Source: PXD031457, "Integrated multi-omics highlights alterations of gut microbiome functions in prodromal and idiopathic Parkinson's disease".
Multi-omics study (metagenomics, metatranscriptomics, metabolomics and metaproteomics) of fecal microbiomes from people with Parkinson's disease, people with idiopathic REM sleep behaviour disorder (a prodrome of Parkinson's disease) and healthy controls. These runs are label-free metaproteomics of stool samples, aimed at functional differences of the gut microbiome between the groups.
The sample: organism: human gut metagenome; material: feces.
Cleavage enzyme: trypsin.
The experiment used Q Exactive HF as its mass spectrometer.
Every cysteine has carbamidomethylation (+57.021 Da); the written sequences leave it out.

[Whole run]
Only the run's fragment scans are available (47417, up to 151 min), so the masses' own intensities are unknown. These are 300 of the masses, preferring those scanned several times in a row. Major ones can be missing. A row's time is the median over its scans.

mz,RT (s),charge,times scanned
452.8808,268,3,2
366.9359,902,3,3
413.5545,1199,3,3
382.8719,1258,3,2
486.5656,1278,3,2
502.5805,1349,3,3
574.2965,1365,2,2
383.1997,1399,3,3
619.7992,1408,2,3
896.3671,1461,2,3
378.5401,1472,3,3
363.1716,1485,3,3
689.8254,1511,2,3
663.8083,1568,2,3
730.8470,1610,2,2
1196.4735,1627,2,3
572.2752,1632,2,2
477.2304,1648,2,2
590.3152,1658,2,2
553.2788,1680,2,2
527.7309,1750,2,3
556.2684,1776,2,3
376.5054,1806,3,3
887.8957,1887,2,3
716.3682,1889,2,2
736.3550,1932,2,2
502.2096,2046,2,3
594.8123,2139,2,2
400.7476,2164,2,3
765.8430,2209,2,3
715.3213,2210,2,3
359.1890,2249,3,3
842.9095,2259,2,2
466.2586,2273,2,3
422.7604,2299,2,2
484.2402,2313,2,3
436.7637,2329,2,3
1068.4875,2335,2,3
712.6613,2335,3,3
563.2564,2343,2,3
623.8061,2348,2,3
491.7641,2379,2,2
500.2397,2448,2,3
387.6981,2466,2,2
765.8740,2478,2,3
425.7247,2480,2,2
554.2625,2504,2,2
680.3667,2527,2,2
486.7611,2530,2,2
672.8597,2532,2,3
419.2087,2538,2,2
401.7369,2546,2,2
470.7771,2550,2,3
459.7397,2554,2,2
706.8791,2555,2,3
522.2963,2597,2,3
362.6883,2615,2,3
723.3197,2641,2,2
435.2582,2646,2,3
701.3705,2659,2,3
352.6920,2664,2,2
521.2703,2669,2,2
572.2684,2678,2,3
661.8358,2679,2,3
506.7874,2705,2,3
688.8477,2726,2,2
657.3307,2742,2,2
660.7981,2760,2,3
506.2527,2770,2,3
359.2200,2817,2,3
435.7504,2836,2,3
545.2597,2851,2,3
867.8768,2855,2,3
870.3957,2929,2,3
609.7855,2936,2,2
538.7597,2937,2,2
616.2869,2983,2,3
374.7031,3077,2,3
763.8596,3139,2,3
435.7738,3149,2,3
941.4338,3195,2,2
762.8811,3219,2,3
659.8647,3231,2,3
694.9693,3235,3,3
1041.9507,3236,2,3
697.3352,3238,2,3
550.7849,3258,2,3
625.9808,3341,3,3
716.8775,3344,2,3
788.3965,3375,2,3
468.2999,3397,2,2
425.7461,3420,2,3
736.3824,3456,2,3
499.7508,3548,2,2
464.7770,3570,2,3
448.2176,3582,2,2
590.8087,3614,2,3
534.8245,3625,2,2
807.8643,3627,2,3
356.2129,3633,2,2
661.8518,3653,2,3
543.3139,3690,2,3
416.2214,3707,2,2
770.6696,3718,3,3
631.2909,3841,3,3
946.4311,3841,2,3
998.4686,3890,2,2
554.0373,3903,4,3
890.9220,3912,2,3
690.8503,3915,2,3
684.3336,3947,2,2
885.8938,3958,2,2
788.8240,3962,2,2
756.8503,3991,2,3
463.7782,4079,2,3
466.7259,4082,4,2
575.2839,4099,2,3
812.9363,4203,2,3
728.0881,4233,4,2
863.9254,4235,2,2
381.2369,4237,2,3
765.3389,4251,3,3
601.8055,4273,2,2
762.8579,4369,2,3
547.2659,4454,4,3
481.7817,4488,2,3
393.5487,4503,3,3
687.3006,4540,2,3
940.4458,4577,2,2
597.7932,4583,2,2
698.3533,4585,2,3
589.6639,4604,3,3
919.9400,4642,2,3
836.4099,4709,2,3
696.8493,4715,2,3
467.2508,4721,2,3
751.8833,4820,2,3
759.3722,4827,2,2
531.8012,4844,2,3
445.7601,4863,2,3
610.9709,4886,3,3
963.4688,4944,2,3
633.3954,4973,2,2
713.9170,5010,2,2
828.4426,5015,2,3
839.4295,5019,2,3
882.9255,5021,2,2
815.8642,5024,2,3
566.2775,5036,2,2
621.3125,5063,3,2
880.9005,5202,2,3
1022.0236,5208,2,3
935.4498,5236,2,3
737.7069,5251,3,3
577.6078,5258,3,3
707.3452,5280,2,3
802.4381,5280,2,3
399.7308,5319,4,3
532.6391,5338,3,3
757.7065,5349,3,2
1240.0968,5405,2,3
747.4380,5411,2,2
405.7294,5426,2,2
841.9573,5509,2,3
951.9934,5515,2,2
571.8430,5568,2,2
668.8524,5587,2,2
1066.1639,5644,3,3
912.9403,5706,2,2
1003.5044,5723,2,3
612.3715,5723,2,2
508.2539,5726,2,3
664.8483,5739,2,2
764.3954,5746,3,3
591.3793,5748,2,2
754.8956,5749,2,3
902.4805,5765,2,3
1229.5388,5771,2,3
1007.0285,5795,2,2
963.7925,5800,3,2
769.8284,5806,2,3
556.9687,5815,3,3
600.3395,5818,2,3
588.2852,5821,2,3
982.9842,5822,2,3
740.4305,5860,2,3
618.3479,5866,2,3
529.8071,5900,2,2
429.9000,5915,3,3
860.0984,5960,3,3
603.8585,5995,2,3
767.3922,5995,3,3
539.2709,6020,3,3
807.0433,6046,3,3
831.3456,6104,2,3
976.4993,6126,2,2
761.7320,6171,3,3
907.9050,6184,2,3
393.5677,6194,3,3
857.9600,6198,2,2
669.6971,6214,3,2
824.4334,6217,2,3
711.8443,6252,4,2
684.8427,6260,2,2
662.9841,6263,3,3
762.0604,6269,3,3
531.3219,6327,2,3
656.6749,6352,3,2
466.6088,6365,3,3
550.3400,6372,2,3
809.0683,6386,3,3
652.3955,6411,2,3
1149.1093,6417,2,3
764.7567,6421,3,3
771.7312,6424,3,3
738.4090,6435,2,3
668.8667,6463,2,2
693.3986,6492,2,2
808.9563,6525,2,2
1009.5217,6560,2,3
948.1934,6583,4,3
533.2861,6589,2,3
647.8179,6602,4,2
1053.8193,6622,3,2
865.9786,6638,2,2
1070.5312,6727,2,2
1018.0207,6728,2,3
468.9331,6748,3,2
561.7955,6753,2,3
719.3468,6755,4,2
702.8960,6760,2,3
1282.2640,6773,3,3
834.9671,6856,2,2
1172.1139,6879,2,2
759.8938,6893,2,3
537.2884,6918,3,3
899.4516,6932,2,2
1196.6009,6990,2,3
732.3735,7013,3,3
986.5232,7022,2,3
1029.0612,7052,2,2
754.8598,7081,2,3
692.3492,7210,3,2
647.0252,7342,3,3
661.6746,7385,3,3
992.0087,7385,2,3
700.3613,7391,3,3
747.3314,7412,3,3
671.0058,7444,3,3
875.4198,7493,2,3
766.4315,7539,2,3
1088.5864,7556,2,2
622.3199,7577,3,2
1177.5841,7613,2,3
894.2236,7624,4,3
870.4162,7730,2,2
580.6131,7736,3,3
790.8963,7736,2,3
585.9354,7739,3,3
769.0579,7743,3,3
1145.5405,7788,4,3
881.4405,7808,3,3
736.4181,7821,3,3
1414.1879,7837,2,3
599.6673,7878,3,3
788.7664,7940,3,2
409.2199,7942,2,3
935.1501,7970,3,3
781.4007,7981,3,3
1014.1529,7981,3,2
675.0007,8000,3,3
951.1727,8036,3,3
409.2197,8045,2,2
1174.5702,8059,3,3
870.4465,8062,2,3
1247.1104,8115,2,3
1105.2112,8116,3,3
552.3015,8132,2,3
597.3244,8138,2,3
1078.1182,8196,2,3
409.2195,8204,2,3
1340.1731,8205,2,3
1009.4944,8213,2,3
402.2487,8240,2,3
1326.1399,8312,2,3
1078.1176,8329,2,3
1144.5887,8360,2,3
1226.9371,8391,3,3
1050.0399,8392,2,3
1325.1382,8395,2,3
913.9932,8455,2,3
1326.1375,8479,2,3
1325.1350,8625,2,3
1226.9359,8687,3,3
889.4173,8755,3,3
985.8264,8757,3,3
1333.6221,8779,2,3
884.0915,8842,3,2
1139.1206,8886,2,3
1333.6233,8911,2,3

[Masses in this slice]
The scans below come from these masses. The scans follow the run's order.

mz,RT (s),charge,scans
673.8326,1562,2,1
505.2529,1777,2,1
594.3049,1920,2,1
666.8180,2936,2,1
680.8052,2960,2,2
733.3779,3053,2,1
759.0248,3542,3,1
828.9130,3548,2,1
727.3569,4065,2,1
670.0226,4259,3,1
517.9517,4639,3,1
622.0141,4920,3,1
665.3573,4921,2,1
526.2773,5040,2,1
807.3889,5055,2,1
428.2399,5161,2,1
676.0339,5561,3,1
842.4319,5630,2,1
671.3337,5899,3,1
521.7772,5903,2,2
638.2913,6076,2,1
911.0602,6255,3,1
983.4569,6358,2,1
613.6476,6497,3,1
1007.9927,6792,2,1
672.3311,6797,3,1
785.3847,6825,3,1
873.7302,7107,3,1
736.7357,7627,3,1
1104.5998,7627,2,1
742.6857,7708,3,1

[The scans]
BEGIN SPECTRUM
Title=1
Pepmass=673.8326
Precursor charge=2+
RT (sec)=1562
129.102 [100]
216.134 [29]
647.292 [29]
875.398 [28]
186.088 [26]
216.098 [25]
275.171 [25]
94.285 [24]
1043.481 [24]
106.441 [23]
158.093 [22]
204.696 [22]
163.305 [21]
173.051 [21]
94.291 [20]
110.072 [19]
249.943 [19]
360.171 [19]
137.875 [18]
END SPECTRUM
Leading candidate: SKSPALDSCPQR with an M+1 precursor
ID confidence: 85%
Peak assignments: y5+ (647.29); y7+ (875.40); b2+ (216.13); b10+ (1043.48); y1-NH3+ (158.09); a3+ (275.17)

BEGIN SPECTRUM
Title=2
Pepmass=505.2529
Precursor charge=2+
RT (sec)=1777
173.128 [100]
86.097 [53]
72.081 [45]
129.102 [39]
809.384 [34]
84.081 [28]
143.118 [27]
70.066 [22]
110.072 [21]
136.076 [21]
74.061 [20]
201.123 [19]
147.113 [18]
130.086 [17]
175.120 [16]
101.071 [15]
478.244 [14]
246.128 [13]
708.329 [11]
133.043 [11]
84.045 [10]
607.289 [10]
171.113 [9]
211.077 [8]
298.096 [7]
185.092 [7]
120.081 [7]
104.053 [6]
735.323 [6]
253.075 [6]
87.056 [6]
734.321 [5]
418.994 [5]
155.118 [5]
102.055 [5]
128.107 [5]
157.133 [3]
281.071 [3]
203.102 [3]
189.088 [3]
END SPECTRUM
Leading candidate: unidentified

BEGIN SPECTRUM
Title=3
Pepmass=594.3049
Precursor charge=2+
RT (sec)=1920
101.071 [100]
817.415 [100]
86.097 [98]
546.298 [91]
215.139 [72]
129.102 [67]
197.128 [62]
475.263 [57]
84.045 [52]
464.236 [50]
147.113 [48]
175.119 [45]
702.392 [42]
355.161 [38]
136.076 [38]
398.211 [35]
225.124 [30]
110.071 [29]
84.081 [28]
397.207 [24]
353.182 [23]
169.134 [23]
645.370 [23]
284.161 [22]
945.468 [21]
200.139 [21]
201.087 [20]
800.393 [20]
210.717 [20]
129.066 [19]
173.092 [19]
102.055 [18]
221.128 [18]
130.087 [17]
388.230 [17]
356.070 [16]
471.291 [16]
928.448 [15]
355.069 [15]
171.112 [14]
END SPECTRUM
Leading candidate: ELQN[Deamidated]GVASAAAR
ID confidence: 99%
Peak assignments: y1+ (175.12); y4+ (388.23); y5+ (475.26); y6+ (546.30); y7+ (645.37); y8+ (702.39); y9+ (817.42); y10+ (945.47); b8+ (800.39); y10-NH3+ (928.45); y10-H2O++ (464.24); b2-H2O+ (225.12); b3-H2O+ (353.18); a1+ (102.06); a2+ (215.14); internal-VA (171.11); E-H2O immonium (84.05); L/I immonium (86.10); Q immonium (101.07)

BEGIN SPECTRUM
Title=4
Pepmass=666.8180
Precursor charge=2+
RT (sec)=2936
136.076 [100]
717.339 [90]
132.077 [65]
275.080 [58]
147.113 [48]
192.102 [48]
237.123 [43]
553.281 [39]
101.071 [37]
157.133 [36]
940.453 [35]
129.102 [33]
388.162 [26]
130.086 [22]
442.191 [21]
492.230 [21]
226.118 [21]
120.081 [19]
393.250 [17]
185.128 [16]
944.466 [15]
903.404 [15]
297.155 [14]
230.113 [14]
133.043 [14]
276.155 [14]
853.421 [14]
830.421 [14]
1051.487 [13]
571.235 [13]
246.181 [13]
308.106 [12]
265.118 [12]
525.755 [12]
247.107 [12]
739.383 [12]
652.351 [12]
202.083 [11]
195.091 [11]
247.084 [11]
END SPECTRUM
Leading candidate: YTQSNSVCFVK
ID confidence: 99%
Peak assignments: y1+ (147.11); y2+ (246.18); y3+ (393.25); y4+ (553.28); y5+ (652.35); y6+ (739.38); y7+ (853.42); y8+ (940.45); b2+ (265.12); y1-H2O+ (129.10); y1-NH3+ (130.09); y9-NH3+ (1051.49); y9-H2O++ (525.76); b2-H2O+ (247.11); a2+ (237.12); internal-SN (202.08); internal-TQ (230.11); internal-CF (308.11); Q immonium (101.07); F immonium (120.08); C(cam) immonium (133.04); Y immonium (136.08)

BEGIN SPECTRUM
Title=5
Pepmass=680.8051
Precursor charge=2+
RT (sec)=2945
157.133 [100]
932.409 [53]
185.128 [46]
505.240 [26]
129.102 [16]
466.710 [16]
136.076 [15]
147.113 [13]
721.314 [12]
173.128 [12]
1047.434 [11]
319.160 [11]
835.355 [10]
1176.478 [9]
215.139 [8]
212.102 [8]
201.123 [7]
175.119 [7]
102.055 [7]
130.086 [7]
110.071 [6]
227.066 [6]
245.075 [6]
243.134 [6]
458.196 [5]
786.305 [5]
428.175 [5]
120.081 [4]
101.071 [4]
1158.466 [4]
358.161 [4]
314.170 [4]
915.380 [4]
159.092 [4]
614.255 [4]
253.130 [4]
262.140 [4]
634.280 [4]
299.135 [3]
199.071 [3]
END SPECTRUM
Leading candidate: ALEDPNSEWGDK
ID confidence: 99%
Peak assignments: y1+ (147.11); y2+ (262.14); y3+ (319.16); y4+ (505.24); y5+ (634.28); y6+ (721.31); y7+ (835.36); y8+ (932.41); y8++ (466.71); y9+ (1047.43); y10+ (1176.48); b2+ (185.13); b3+ (314.17); y1-H2O+ (129.10); y1-NH3+ (130.09); y8-NH3+ (915.38); y8-NH3++ (458.20); y10-H2O+ (1158.47); a2+ (157.13); internal-PN (212.10); internal-LE-CO (215.14); internal-ED-H2O (227.07); internal-LE (243.13); internal-ED (245.08); internal-PNS (299.14); internal-LED (358.16); internal-PNSE (428.18); internal-PNSEW (614.26); E immonium (102.06); W immonium (159.09)

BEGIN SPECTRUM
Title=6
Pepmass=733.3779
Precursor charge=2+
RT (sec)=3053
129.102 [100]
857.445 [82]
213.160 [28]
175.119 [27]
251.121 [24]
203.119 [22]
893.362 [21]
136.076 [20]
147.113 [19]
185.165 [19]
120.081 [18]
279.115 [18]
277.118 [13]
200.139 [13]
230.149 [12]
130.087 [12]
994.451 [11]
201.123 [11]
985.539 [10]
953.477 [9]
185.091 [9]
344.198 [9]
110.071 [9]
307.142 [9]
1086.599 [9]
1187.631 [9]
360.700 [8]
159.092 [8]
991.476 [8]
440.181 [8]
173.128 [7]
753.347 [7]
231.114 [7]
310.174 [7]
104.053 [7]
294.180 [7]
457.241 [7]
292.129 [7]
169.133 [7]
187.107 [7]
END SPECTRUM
Leading candidate: FMTTKPSNVGLDR
ID confidence: 90%
Peak assignments: y1+ (175.12); y8+ (857.45); y9+ (985.54); y11+ (1187.63); b2+ (279.12); a2+ (251.12); M immonium (104.05); F immonium (120.08)

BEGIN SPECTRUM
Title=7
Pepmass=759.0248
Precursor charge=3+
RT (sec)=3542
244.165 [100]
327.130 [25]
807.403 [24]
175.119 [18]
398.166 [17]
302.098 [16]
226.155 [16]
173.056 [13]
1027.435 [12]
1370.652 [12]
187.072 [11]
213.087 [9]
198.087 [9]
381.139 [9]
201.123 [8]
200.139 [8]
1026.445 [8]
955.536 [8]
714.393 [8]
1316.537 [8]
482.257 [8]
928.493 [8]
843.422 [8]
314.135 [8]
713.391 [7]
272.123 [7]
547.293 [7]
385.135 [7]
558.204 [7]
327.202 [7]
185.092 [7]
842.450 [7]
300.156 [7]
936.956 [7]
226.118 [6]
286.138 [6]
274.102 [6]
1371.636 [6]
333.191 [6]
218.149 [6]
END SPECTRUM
Leading candidate: N[Deamidated]GETTSAPTDEDKQDLGSAIPK
ID confidence: 85%
Peak assignments: y2+ (244.17); y15++ (807.40); y18++ (936.96); b2+ (173.06); b3+ (302.10); y2-H2O+ (226.16); b4-H2O+ (385.14); a3+ (274.10); internal-DLG (286.14); internal-PTD (314.14); internal-PTDED (558.20)

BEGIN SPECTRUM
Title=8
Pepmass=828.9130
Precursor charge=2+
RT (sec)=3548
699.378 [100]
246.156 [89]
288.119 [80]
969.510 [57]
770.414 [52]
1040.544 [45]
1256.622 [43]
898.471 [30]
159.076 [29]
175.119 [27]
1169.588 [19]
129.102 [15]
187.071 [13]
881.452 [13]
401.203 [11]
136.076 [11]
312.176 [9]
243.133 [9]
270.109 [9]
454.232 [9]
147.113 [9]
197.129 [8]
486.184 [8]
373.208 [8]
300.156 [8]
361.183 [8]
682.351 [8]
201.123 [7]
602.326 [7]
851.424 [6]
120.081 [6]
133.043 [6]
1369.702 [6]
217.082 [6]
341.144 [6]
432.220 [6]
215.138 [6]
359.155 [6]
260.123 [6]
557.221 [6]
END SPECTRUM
Leading candidate: TGEISEAAQAPGLADAR
ID confidence: 99%
Peak assignments: y1+ (175.12); y2+ (246.16); y3+ (361.18); y4+ (432.22); y6+ (602.33); y7+ (699.38); y8+ (770.41); y9+ (898.47); y10+ (969.51); y11+ (1040.54); y12+ (1169.59); y13+ (1256.62); y14+ (1369.70); b2+ (159.08); b3+ (288.12); b4+ (401.20); y7-NH3+ (682.35); y9-NH3+ (881.45); b3-H2O+ (270.11); a3+ (260.12); a4+ (373.21); internal-GE (187.07); internal-IS (201.12); internal-EI-CO (215.14); internal-SE (217.08); internal-EI (243.13); internal-GEI (300.16); internal-SEAA (359.16); internal-PGLAD (454.23)

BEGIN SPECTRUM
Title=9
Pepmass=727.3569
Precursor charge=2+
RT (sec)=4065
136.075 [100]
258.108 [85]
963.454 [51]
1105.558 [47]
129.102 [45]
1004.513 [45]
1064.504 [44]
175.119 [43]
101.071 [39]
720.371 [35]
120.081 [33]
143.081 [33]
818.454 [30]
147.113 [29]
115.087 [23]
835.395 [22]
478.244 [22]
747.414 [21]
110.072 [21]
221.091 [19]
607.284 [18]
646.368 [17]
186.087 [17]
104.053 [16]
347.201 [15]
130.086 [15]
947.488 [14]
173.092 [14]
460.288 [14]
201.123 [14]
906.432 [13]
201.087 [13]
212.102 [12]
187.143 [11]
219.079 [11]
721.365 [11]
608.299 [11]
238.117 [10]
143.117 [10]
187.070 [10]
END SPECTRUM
Leading candidate: YGQTGEATWLTAR
ID confidence: 99%
Peak assignments: y1+ (175.12); y3+ (347.20); y4+ (460.29); y5+ (646.37); y6+ (747.41); y7+ (818.45); y8+ (947.49); y9+ (1004.51); y10+ (1105.56); b2+ (221.09); y11-H2O++ (608.30); internal-GEA (258.11); Q immonium (101.07); Y immonium (136.08)

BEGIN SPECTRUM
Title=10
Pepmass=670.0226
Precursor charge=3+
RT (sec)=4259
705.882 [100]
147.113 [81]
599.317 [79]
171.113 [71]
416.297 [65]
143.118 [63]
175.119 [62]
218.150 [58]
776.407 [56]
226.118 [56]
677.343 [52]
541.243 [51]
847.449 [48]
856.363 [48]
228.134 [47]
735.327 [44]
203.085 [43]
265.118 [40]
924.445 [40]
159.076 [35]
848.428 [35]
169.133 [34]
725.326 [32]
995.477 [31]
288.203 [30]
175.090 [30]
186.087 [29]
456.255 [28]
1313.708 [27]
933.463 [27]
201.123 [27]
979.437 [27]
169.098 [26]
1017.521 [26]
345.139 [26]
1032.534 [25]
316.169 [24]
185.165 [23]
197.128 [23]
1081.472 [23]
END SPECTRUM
Leading candidate: GIGAGAGNPPALVDETADVRK
ID confidence: 90%
Peak assignments: y1+ (147.11); y8+ (933.46); y9+ (1032.53); y12+ (1313.71); y13++ (705.88); b2+ (171.11); b3+ (228.13); a2+ (143.12); internal-GAG (186.09)

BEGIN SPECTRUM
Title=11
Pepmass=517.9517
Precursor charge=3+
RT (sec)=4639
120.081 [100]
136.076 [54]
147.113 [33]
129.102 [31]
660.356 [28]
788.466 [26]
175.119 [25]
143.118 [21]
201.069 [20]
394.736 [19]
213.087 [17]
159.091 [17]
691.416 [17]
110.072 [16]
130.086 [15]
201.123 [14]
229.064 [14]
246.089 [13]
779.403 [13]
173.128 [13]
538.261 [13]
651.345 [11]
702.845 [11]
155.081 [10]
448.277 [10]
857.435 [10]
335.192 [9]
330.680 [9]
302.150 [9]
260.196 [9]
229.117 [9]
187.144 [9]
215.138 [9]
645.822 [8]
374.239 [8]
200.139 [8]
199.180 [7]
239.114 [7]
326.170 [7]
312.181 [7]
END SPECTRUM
Leading candidate: GITHEIQIPDISTK
ID confidence: 99%
Peak assignments: y1+ (147.11); y3+ (335.19); y4+ (448.28); y6+ (660.36); y6++ (330.68); b5+ (538.26); b6+ (651.35); b7+ (779.40); y1-H2O+ (129.10); y1-NH3+ (130.09); a2+ (143.12); internal-IPD (326.17); H immonium (110.07)

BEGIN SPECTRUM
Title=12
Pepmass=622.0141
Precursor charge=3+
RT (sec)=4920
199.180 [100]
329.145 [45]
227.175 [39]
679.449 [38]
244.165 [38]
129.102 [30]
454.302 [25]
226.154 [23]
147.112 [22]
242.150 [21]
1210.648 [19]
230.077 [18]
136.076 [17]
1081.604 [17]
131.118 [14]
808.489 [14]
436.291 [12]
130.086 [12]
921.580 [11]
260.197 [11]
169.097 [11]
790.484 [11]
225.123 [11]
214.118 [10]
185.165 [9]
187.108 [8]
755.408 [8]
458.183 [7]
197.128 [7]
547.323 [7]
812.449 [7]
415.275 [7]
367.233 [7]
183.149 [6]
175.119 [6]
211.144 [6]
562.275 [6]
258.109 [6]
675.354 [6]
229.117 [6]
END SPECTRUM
Leading candidate: LIVNDVECIEPKPLPK
ID confidence: 99%
Peak assignments: y1+ (147.11); y2+ (244.17); y4+ (454.30); y6+ (679.45); y7+ (808.49); y8+ (921.58); y9+ (1081.60); y10+ (1210.65); b2+ (227.18); y1-H2O+ (129.10); y1-NH3+ (130.09); y2-H2O+ (226.15); y4-H2O+ (436.29); y7-H2O+ (790.48); a2+ (199.18); internal-PL-CO (183.15); internal-PL (211.14); internal-VN (214.12); internal-VE (229.12); internal-ND (230.08); internal-VND (329.15)

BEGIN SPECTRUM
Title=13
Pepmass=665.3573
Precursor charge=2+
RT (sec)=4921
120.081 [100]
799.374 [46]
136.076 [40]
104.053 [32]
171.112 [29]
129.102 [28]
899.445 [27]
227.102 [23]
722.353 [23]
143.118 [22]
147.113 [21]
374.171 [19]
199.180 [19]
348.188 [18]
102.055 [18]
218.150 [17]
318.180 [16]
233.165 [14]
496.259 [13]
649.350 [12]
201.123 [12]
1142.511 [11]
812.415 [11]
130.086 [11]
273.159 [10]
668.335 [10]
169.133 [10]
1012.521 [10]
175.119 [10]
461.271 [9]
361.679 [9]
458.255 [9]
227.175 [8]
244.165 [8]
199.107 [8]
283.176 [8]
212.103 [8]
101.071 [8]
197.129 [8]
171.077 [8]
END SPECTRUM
Leading candidate: VAFLSYSTLGSGK
ID confidence: 99%
Peak assignments: y1+ (147.11); y4+ (348.19); y5+ (461.27); y7+ (649.35); y8+ (812.42); y9+ (899.45); y10+ (1012.52); b2+ (171.11); b3+ (318.18); y1-H2O+ (129.10); y1-NH3+ (130.09); y3-H2O+ (273.16); a2+ (143.12); internal-LS (201.12); F immonium (120.08); Y immonium (136.08)

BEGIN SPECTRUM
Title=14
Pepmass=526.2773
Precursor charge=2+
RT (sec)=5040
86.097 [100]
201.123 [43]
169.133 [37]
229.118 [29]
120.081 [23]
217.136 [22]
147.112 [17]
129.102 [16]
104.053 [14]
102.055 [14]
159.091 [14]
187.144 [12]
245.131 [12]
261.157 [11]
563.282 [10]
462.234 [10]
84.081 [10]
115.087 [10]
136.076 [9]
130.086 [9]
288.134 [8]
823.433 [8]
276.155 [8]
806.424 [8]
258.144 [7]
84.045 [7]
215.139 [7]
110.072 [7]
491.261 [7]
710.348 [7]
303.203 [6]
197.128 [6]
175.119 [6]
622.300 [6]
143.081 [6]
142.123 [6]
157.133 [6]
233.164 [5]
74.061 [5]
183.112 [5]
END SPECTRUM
Leading candidate: VELFTWEK
ID confidence: 99%
Peak assignments: y1+ (147.11); y2+ (276.16); y3+ (462.23); y4+ (563.28); y5+ (710.35); y6+ (823.43); b2+ (229.12); y1-H2O+ (129.10); y1-NH3+ (130.09); y2-H2O+ (258.14); a2+ (201.12); internal-LF-CO (233.16); internal-LF (261.16); internal-TW (288.13); T immonium (74.06); E-H2O immonium (84.05); K-NH3 immonium (84.08); L/I immonium (86.10); E immonium (102.06); F immonium (120.08); W immonium (159.09)

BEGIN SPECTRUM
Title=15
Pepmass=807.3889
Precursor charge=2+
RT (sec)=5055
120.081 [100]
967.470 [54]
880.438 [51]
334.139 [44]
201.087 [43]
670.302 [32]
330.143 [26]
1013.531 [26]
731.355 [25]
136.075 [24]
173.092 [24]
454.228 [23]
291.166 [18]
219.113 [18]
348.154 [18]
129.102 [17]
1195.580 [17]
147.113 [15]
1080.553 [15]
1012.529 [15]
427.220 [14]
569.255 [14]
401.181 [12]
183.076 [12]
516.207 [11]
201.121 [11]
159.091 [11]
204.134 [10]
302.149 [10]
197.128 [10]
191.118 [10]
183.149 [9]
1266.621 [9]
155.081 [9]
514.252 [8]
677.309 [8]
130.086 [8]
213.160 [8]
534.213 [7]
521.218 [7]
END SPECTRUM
Leading candidate: EAFADISPITDYSGK
ID confidence: 99%
Peak assignments: y1+ (147.11); y2+ (204.13); y3+ (291.17); y4+ (454.23); y5+ (569.26); y6+ (670.30); y8+ (880.44); y9+ (967.47); y10+ (1080.55); y11+ (1195.58); y12+ (1266.62); b2+ (201.09); b3+ (348.15); b5+ (534.21); y1-H2O+ (129.10); y1-NH3+ (130.09); b2-H2O+ (183.08); b3-H2O+ (330.14); b4-H2O+ (401.18); b5-H2O+ (516.21); a2+ (173.09); internal-AF-CO (191.12); internal-IS (201.12); internal-AF (219.11); internal-FAD (334.14); internal-PITD (427.22); internal-PITDYS (677.31); F immonium (120.08); Y immonium (136.08)

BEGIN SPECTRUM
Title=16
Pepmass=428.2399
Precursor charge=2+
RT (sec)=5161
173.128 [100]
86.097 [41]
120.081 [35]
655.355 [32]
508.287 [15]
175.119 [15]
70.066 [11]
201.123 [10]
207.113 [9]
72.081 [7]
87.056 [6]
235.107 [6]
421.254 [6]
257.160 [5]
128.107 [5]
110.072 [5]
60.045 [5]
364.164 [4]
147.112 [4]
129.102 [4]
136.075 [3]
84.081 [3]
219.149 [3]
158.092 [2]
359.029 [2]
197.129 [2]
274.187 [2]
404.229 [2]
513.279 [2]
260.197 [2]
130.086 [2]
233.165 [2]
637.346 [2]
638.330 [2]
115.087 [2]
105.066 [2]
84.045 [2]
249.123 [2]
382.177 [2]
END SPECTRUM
Leading candidate: SIFSFVR
ID confidence: 85%
Peak assignments: y1+ (175.12); y2+ (274.19); y3+ (421.25); y4+ (508.29); y5+ (655.36); b2+ (201.12); y1-NH3+ (158.09); y2-NH3+ (257.16); y3-NH3+ (404.23); y5-H2O+ (637.35); y5-NH3+ (638.33); a1+ (60.05); a2+ (173.13); internal-FS-CO (207.11); internal-FS (235.11); internal-FSF-H2O (364.16); internal-FSF (382.18); V immonium (72.08); L/I immonium (86.10); F immonium (120.08)

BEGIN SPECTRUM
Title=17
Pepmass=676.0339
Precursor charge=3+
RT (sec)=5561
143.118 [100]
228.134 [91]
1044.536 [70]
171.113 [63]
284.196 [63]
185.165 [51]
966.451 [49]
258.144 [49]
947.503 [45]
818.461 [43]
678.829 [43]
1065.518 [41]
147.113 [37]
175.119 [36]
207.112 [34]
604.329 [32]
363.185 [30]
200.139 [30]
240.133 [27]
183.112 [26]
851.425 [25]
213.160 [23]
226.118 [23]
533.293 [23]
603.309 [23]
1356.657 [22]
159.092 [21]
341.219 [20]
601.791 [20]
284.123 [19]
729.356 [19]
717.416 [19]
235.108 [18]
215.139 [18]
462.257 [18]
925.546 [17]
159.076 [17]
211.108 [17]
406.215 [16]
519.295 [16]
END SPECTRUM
Leading candidate: GIIVIEDNKPDAIELMQK
ID confidence: 90%
Peak assignments: y1+ (147.11); y3+ (406.22); y4+ (519.30); y9+ (1044.54); b2+ (171.11); b3+ (284.20); y2-NH3+ (258.14); a2+ (143.12); internal-PDA (284.12)
Likely co-fragmented peptide: INLIDTPGHVDFTAEVER (3+, m/z 676.01): y1+ (175.12); b2+ (228.13); b3+ (341.22); y5+ (603.31); y7+ (851.43); y8+ (966.45); y9+ (1065.52); y12+ (1356.66)

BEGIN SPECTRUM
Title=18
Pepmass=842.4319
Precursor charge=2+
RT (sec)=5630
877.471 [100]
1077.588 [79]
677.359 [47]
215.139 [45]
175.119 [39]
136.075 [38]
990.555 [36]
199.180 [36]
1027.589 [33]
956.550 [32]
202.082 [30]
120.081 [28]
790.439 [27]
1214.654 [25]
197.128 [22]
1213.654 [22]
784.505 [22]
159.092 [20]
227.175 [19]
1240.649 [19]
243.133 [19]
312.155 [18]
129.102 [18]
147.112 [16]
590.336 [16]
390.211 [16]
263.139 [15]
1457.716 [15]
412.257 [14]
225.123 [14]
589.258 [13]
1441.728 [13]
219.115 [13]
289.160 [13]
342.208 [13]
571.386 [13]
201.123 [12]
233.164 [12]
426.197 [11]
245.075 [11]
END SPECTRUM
Leading candidate: ELSNYSISLSSLTGGR
ID confidence: 99%
Peak assignments: y1+ (175.12); y3+ (289.16); y4+ (390.21); y7+ (677.36); y8+ (790.44); y9+ (877.47); y10+ (990.56); y11+ (1077.59); y12+ (1240.65); y14+ (1441.73); b2+ (243.13); b2-H2O+ (225.12); b3-H2O+ (312.16); b4-H2O+ (426.20); b5-H2O+ (589.26); a2+ (215.14); internal-LS (201.12); internal-SN (202.08); Y immonium (136.08)

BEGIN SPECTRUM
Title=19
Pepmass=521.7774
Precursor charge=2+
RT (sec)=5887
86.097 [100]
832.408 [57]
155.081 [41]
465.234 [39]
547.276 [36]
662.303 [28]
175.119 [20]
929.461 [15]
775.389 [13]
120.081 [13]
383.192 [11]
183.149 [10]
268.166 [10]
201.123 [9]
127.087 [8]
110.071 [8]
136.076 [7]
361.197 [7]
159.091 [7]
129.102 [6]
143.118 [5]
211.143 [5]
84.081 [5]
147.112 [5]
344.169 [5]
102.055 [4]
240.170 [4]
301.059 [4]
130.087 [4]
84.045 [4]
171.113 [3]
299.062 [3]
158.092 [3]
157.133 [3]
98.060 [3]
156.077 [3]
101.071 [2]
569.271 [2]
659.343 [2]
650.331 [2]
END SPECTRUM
Leading candidate: IPGIDWWR
ID confidence: 99%
Peak assignments: y1+ (175.12); y2+ (361.20); y3+ (547.28); y4+ (662.30); y5+ (775.39); y6+ (832.41); y7+ (929.46); y7++ (465.23); b2+ (211.14); b3+ (268.17); y1-NH3+ (158.09); y2-NH3+ (344.17); a2+ (183.15); a3+ (240.17); internal-PG-CO (127.09); internal-GI-CO (143.12); internal-PG (155.08); internal-GI (171.11); internal-PGID (383.19); internal-PGIDW (569.27); L/I immonium (86.10); W immonium (159.09)

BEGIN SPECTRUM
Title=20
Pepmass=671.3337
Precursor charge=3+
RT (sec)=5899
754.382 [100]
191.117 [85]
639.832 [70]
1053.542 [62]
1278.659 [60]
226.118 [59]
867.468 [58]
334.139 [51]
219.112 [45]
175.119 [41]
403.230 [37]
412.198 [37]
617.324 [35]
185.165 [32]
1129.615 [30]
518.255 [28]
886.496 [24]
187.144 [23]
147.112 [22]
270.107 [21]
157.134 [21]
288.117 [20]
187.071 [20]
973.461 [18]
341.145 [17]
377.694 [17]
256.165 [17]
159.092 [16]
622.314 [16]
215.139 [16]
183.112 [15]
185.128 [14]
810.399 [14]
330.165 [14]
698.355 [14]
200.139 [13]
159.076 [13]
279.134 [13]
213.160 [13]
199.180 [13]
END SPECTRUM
Leading candidate: FADATLDPQWIHVDVER
ID confidence: 99%
Peak assignments: y1+ (175.12); y3+ (403.23); y4+ (518.26); y5+ (617.32); y6+ (754.38); y6++ (377.69); y7+ (867.47); y8+ (1053.54); y10+ (1278.66); y10++ (639.83); y16+++ (622.31); b2+ (219.11); b3+ (334.14); a2+ (191.12); internal-AD-CO (159.08); internal-AD (187.07); internal-TL-CO (187.14); internal-TL (215.14); internal-PQ (226.12); internal-DAT-H2O (270.11); internal-DAT (288.12); internal-TLD (330.17); internal-DPQ (341.15); internal-PQW (412.20); W immonium (159.09)

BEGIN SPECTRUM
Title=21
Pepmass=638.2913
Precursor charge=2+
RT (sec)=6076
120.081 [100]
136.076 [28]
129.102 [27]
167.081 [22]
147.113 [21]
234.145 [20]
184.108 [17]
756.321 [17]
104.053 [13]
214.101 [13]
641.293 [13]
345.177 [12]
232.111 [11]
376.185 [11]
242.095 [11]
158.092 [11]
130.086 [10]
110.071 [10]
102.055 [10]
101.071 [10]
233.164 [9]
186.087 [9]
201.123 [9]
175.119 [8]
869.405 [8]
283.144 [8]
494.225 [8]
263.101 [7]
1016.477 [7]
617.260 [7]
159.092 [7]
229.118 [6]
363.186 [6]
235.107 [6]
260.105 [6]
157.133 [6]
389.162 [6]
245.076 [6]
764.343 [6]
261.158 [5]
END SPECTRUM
Leading candidate: QMFLDFMESK
ID confidence: 99%
Peak assignments: y1+ (147.11); y2+ (234.15); y3+ (363.19); y4+ (494.23); y5+ (641.29); y6+ (756.32); y7+ (869.41); y8+ (1016.48); b2+ (260.11); y1-H2O+ (129.10); y1-NH3+ (130.09); y3-H2O+ (345.18); b2-H2O+ (242.10); b3-H2O+ (389.16); b6-H2O+ (764.34); a1+ (101.07); a2+ (232.11); internal-LD-CO (201.12); internal-LD (229.12); internal-FL-CO (233.16); internal-DF-CO (235.11); internal-FL (261.16); internal-DF (263.10); internal-FLD (376.19); E immonium (102.06); M immonium (104.05); F immonium (120.08)

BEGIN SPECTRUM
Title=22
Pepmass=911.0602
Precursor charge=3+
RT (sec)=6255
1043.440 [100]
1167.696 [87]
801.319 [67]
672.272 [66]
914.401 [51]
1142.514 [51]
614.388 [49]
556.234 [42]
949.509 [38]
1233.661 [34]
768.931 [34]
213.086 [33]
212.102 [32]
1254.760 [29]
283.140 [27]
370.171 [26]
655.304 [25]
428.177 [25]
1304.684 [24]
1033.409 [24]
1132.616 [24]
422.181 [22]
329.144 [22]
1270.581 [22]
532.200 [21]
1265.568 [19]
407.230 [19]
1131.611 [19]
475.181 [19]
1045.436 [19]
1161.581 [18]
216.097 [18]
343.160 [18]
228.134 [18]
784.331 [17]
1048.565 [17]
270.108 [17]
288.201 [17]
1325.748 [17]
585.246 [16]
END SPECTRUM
Leading candidate: GPDFDWDSIPDSQQVEIESYCSR with an M+1 precursor
ID confidence: 99%
Peak assignments: y3+ (422.18); y4+ (585.25); y5+ (672.27); y6+ (801.32); y7+ (914.40); y8+ (1043.44); y9+ (1142.51); y10+ (1270.58); b3+ (270.11); b5+ (532.20); b9+ (1033.41); internal-PDSQ (428.18); internal-PDFD (475.18); internal-PDSQQ (556.23); internal-PDSQQV (655.30)

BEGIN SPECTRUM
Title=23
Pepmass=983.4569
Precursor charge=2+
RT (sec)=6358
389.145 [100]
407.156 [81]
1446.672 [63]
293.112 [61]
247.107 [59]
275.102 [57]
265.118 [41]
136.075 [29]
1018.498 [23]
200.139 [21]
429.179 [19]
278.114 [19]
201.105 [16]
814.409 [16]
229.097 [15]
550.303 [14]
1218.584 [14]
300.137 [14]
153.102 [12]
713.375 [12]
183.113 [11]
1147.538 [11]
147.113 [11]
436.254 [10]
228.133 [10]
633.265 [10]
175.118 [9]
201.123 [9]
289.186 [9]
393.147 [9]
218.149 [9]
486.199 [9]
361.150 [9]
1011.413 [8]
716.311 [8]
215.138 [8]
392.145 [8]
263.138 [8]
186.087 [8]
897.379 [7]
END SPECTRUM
Leading candidate: EYNIPMAEGFTYNFAAK
ID confidence: 99%
Peak assignments: y1+ (147.11); y2+ (218.15); y3+ (289.19); y4+ (436.25); y5+ (550.30); y7+ (814.41); y9+ (1018.50); y10+ (1147.54); y11+ (1218.58); y13+ (1446.67); b2+ (293.11); b3+ (407.16); y2-H2O+ (200.14); y2-NH3+ (201.12); b2-H2O+ (275.10); b3-H2O+ (389.15); a2+ (265.12); internal-NI (228.13); internal-YN (278.11); internal-PMA (300.14); internal-PMAE (429.18); internal-PMAEG (486.20); internal-PMAEGF (633.27); Y immonium (136.08)

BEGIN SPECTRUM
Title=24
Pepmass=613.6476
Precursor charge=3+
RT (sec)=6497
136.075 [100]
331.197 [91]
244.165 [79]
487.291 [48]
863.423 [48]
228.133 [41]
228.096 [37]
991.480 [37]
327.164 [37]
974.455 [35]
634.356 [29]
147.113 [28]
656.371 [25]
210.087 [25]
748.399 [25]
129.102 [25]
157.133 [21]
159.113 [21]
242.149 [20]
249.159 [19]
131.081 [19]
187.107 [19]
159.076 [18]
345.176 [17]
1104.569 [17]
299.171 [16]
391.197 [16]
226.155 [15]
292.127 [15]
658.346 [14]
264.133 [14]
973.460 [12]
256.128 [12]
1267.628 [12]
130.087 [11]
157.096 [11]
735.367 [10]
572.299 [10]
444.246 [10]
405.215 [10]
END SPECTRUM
Leading candidate: ASSVVQYLQDNFGVSPK
ID confidence: 99%
Peak assignments: y1+ (147.11); y2+ (244.17); y3+ (331.20); y5+ (487.29); y6+ (634.36); y7+ (748.40); y8+ (863.42); y9+ (991.48); y10+ (1104.57); y11+ (1267.63); b2+ (159.08); b4+ (345.18); b5+ (444.25); b6+ (572.30); b7+ (735.37); y1-H2O+ (129.10); y1-NH3+ (130.09); y2-H2O+ (226.16); y3-H2O++ (157.10); y9-NH3+ (974.46); b3-H2O+ (228.10); b4-H2O+ (327.16); a2+ (131.08); internal-SV-CO (159.11); internal-SV (187.11); internal-VQ (228.13); internal-LQ (242.15); internal-QY-CO (264.13); internal-QY (292.13); internal-VQY (391.20); internal-QYL (405.22); Y immonium (136.08)

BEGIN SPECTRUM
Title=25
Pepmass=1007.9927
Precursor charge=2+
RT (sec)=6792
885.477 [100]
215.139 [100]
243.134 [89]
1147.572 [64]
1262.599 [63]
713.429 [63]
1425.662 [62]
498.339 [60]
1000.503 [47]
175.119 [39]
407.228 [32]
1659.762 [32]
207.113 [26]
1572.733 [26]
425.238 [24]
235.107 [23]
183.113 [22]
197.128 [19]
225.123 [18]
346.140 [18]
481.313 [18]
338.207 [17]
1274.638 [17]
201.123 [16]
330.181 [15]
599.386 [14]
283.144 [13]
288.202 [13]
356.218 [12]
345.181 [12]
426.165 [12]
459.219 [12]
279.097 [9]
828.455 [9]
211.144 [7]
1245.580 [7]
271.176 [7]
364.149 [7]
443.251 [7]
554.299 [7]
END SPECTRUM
Leading candidate: ELLSFYDFDGDNTPIIR
ID confidence: 99%
Peak assignments: y1+ (175.12); y2+ (288.20); y4+ (498.34); y5+ (599.39); y6+ (713.43); y7+ (828.46); y8+ (885.48); y9+ (1000.50); y10+ (1147.57); y11+ (1262.60); y12+ (1425.66); y13+ (1572.73); y14+ (1659.76); b2+ (243.13); b3+ (356.22); b4+ (443.25); y2-NH3+ (271.18); y4-NH3+ (481.31); y11-NH3+ (1245.58); b2-H2O+ (225.12); b3-H2O+ (338.21); b4-H2O+ (425.24); a2+ (215.14); internal-LS-H2O (183.11); internal-LS (201.12); internal-SF-CO (207.11); internal-PI (211.14); internal-SF (235.11); internal-YD (279.10); internal-FYD (426.17)

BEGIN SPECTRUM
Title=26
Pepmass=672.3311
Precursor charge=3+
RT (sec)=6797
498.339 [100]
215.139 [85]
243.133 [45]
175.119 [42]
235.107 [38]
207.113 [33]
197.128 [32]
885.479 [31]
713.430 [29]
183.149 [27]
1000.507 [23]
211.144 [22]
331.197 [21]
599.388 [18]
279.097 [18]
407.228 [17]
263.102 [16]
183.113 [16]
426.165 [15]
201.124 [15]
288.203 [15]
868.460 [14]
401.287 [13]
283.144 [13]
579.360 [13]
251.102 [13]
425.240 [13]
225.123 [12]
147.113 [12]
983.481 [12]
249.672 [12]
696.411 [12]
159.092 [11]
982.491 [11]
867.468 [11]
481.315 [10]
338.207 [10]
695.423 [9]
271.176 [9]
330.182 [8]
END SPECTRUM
The same neutral mass as scan 25, at another charge and at about the same time. Shared peaks include that scan's b2+, y1+, y2+, y4+, y5+, y6+, y8+ and y9+.
Leading candidate: ELLSFYDFDGDNTPIIR
ID confidence: 99%
Peak assignments: y1+ (175.12); y2+ (288.20); y3+ (401.29); y4+ (498.34); y4++ (249.67); y5+ (599.39); y6+ (713.43); y8+ (885.48); y9+ (1000.51); b2+ (243.13); y2-NH3+ (271.18); y4-NH3+ (481.32); y6-H2O+ (695.42); y8-H2O+ (867.47); y9-H2O+ (982.49); y9-NH3+ (983.48); b2-H2O+ (225.12); b3-H2O+ (338.21); b4-H2O+ (425.24); a2+ (215.14); internal-LS-H2O (183.11); internal-PI-CO (183.15); internal-LS (201.12); internal-SF-CO (207.11); internal-PI (211.14); internal-SF (235.11); internal-YD-CO (251.10); internal-DF (263.10); internal-YD (279.10); internal-FYD (426.17)

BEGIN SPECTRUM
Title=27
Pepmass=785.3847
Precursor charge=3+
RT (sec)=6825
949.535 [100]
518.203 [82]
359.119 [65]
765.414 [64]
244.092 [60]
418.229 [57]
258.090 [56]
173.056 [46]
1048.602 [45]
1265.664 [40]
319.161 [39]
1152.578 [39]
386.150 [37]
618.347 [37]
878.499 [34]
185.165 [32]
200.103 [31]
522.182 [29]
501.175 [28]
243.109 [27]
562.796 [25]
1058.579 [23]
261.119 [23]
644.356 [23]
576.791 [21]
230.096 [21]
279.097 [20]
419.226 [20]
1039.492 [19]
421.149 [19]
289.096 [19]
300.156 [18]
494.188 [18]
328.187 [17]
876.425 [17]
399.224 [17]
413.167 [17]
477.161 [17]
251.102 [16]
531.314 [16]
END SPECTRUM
Leading candidate: AQFEQLAHNLIQACLVPCQN
ID confidence: 90%
Peak assignments: y2+ (261.12); y3+ (421.15); y4+ (518.20); b2+ (200.10); b9+ (1039.49); b10+ (1152.58); b10++ (576.79); b11+ (1265.66); y2-H2O+ (243.11); y2-NH3+ (244.09); y4-NH3+ (501.18); internal-PCQ (386.15)

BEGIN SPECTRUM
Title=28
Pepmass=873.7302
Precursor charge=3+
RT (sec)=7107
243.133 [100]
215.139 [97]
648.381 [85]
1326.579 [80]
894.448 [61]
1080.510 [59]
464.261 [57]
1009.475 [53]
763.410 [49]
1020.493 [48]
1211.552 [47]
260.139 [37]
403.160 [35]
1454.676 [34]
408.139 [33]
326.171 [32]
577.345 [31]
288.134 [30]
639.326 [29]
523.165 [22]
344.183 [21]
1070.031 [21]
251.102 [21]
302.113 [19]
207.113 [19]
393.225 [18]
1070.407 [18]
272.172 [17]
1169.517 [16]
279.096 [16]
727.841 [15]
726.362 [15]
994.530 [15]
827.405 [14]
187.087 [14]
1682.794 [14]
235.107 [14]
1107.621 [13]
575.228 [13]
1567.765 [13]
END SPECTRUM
Leading candidate: IETWDYEDLKDMADMDAIAAFR
ID confidence: 99%
Peak assignments: y3+ (393.23); y4+ (464.26); y5+ (577.35); y6+ (648.38); y7+ (763.41); y8+ (894.45); y9+ (1009.48); y10+ (1080.51); y11+ (1211.55); y12+ (1326.58); y13+ (1454.68); y13++ (727.84); y14+ (1567.77); y15+ (1682.79); b2+ (243.13); b3+ (344.18); b3-H2O+ (326.17); a2+ (215.14); internal-DY-CO (251.10); internal-TW-CO (260.14); internal-DY (279.10); internal-TW (288.13); internal-WD (302.11); internal-TWD (403.16); internal-DYE (408.14); internal-DYED (523.17)

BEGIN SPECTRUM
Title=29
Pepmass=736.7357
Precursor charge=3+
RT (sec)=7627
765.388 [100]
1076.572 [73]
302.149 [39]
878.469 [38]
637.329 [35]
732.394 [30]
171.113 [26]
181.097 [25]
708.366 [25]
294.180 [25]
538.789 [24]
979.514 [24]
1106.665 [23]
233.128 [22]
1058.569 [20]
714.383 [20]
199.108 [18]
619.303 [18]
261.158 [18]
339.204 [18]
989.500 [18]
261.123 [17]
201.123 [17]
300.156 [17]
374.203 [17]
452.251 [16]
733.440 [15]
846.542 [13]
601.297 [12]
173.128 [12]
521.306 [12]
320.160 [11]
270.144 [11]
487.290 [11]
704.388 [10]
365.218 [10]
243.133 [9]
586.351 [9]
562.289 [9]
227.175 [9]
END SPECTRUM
Leading candidate: ATFLEGIISSLPTLGAGQSAFK
ID confidence: 99%
Peak assignments: y2+ (294.18); y3+ (365.22); y4+ (452.25); y6+ (637.33); y7+ (708.37); y8+ (765.39); y9+ (878.47); y10+ (979.51); y11+ (1076.57); y11++ (538.79); b3+ (320.16); b5+ (562.29); b6+ (619.30); b7+ (732.39); y11-H2O+ (1058.57); b3-H2O+ (302.15); b6-H2O+ (601.30); b7-H2O+ (714.38); internal-GI (171.11); internal-IS-CO (173.13); internal-PT-H2O (181.10); internal-PT (199.11); internal-IS (201.12); internal-II (227.18); internal-LE (243.13); internal-FL (261.16); internal-LEG (300.16)

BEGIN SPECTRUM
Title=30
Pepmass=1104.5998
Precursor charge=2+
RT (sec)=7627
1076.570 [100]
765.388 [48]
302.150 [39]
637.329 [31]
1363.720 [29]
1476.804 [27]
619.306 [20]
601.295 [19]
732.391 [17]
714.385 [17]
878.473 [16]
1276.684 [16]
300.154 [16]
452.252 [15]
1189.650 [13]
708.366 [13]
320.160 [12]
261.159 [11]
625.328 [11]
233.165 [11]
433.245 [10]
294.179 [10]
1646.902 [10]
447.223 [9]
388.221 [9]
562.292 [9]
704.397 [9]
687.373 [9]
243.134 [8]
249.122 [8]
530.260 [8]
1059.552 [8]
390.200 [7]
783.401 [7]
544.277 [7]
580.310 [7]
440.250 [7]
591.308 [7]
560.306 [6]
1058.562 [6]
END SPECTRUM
Same neutral mass as scan 29, at another charge and at about the same time. Recurring here: that scan's b7+, y2+, y4+, y6+, y7+, y8+, y9+ and y11+.
Leading candidate: ATFLEGIISSLPTLGAGQSAFK
ID confidence: 99%
Peak assignments: y2+ (294.18); y4+ (452.25); y5+ (580.31); y6+ (637.33); y7+ (708.37); y8+ (765.39); y9+ (878.47); y11+ (1076.57); y12+ (1189.65); y13+ (1276.68); y14+ (1363.72); y15+ (1476.80); y17+ (1646.90); b3+ (320.16); b4+ (433.25); b5+ (562.29); b6+ (619.31); b7+ (732.39); y11-H2O+ (1058.56); y11-NH3+ (1059.55); b3-H2O+ (302.15); b5-H2O+ (544.28); b6-H2O+ (601.30); b7-H2O+ (714.39); a6+ (591.31); a7+ (704.40); internal-FL-CO (233.17); internal-LE (243.13); internal-TF (249.12); internal-FL (261.16); internal-LEG (300.15); internal-FLE (390.20); internal-PTLGA (440.25); internal-FLEG (447.22)

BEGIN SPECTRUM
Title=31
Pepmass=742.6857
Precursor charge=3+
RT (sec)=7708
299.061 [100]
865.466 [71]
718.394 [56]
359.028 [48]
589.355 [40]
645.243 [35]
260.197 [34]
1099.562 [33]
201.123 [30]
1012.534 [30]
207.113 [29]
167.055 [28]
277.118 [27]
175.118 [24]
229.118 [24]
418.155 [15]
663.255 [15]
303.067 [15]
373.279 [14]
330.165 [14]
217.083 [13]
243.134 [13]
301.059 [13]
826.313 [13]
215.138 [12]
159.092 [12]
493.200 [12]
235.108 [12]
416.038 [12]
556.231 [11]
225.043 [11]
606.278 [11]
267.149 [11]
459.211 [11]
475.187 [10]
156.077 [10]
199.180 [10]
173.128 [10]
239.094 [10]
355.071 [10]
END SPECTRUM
Leading candidate: SGTCWAYSTLSFFESEILK
ID confidence: 99%
Peak assignments: y2+ (260.20); y3+ (373.28); y5+ (589.36); y6+ (718.39); y7+ (865.47); y8+ (1012.53); y9+ (1099.56); b6+ (663.26); b7+ (826.31); b6-H2O+ (645.24); internal-SEI (330.17); internal-CWA (418.16); internal-ESEI (459.21); W immonium (159.09)

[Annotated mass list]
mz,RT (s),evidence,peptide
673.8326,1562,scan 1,SKSPALDSCPQR with an M+1 precursor
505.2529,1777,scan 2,not assigned
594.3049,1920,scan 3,ELQN[Deamidated]GVASAAAR
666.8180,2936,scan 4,YTQSNSVCFVK
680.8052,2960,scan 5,ALEDPNSEWGDK
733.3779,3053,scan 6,FMTTKPSNVGLDR
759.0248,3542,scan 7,N[Deamidated]GETTSAPTDEDKQDLGSAIPK
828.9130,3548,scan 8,TGEISEAAQAPGLADAR
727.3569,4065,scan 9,YGQTGEATWLTAR
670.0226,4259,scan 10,GIGAGAGNPPALVDETADVRK
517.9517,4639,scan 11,GITHEIQIPDISTK
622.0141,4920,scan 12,LIVNDVECIEPKPLPK
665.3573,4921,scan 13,VAFLSYSTLGSGK
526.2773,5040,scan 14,VELFTWEK
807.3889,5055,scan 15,EAFADISPITDYSGK
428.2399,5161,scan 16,SIFSFVR
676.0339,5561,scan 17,GIIVIEDNKPDAIELMQK
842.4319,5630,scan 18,ELSNYSISLSSLTGGR
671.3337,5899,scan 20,FADATLDPQWIHVDVER
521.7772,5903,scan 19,IPGIDWWR
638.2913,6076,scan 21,QMFLDFMESK
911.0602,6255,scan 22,GPDFDWDSIPDSQQVEIESYCSR with an M+1 precursor
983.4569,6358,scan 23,EYNIPMAEGFTYNFAAK
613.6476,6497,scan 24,ASSVVQYLQDNFGVSPK
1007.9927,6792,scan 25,ELLSFYDFDGDNTPIIR
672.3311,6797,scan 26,ELLSFYDFDGDNTPIIR
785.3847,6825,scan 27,AQFEQLAHNLIQACLVPCQN
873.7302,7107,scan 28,IETWDYEDLKDMADMDAIAAFR
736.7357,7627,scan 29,ATFLEGIISSLPTLGAGQSAFK
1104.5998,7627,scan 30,ATFLEGIISSLPTLGAGQSAFK
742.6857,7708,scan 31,SGTCWAYSTLSFFESEILK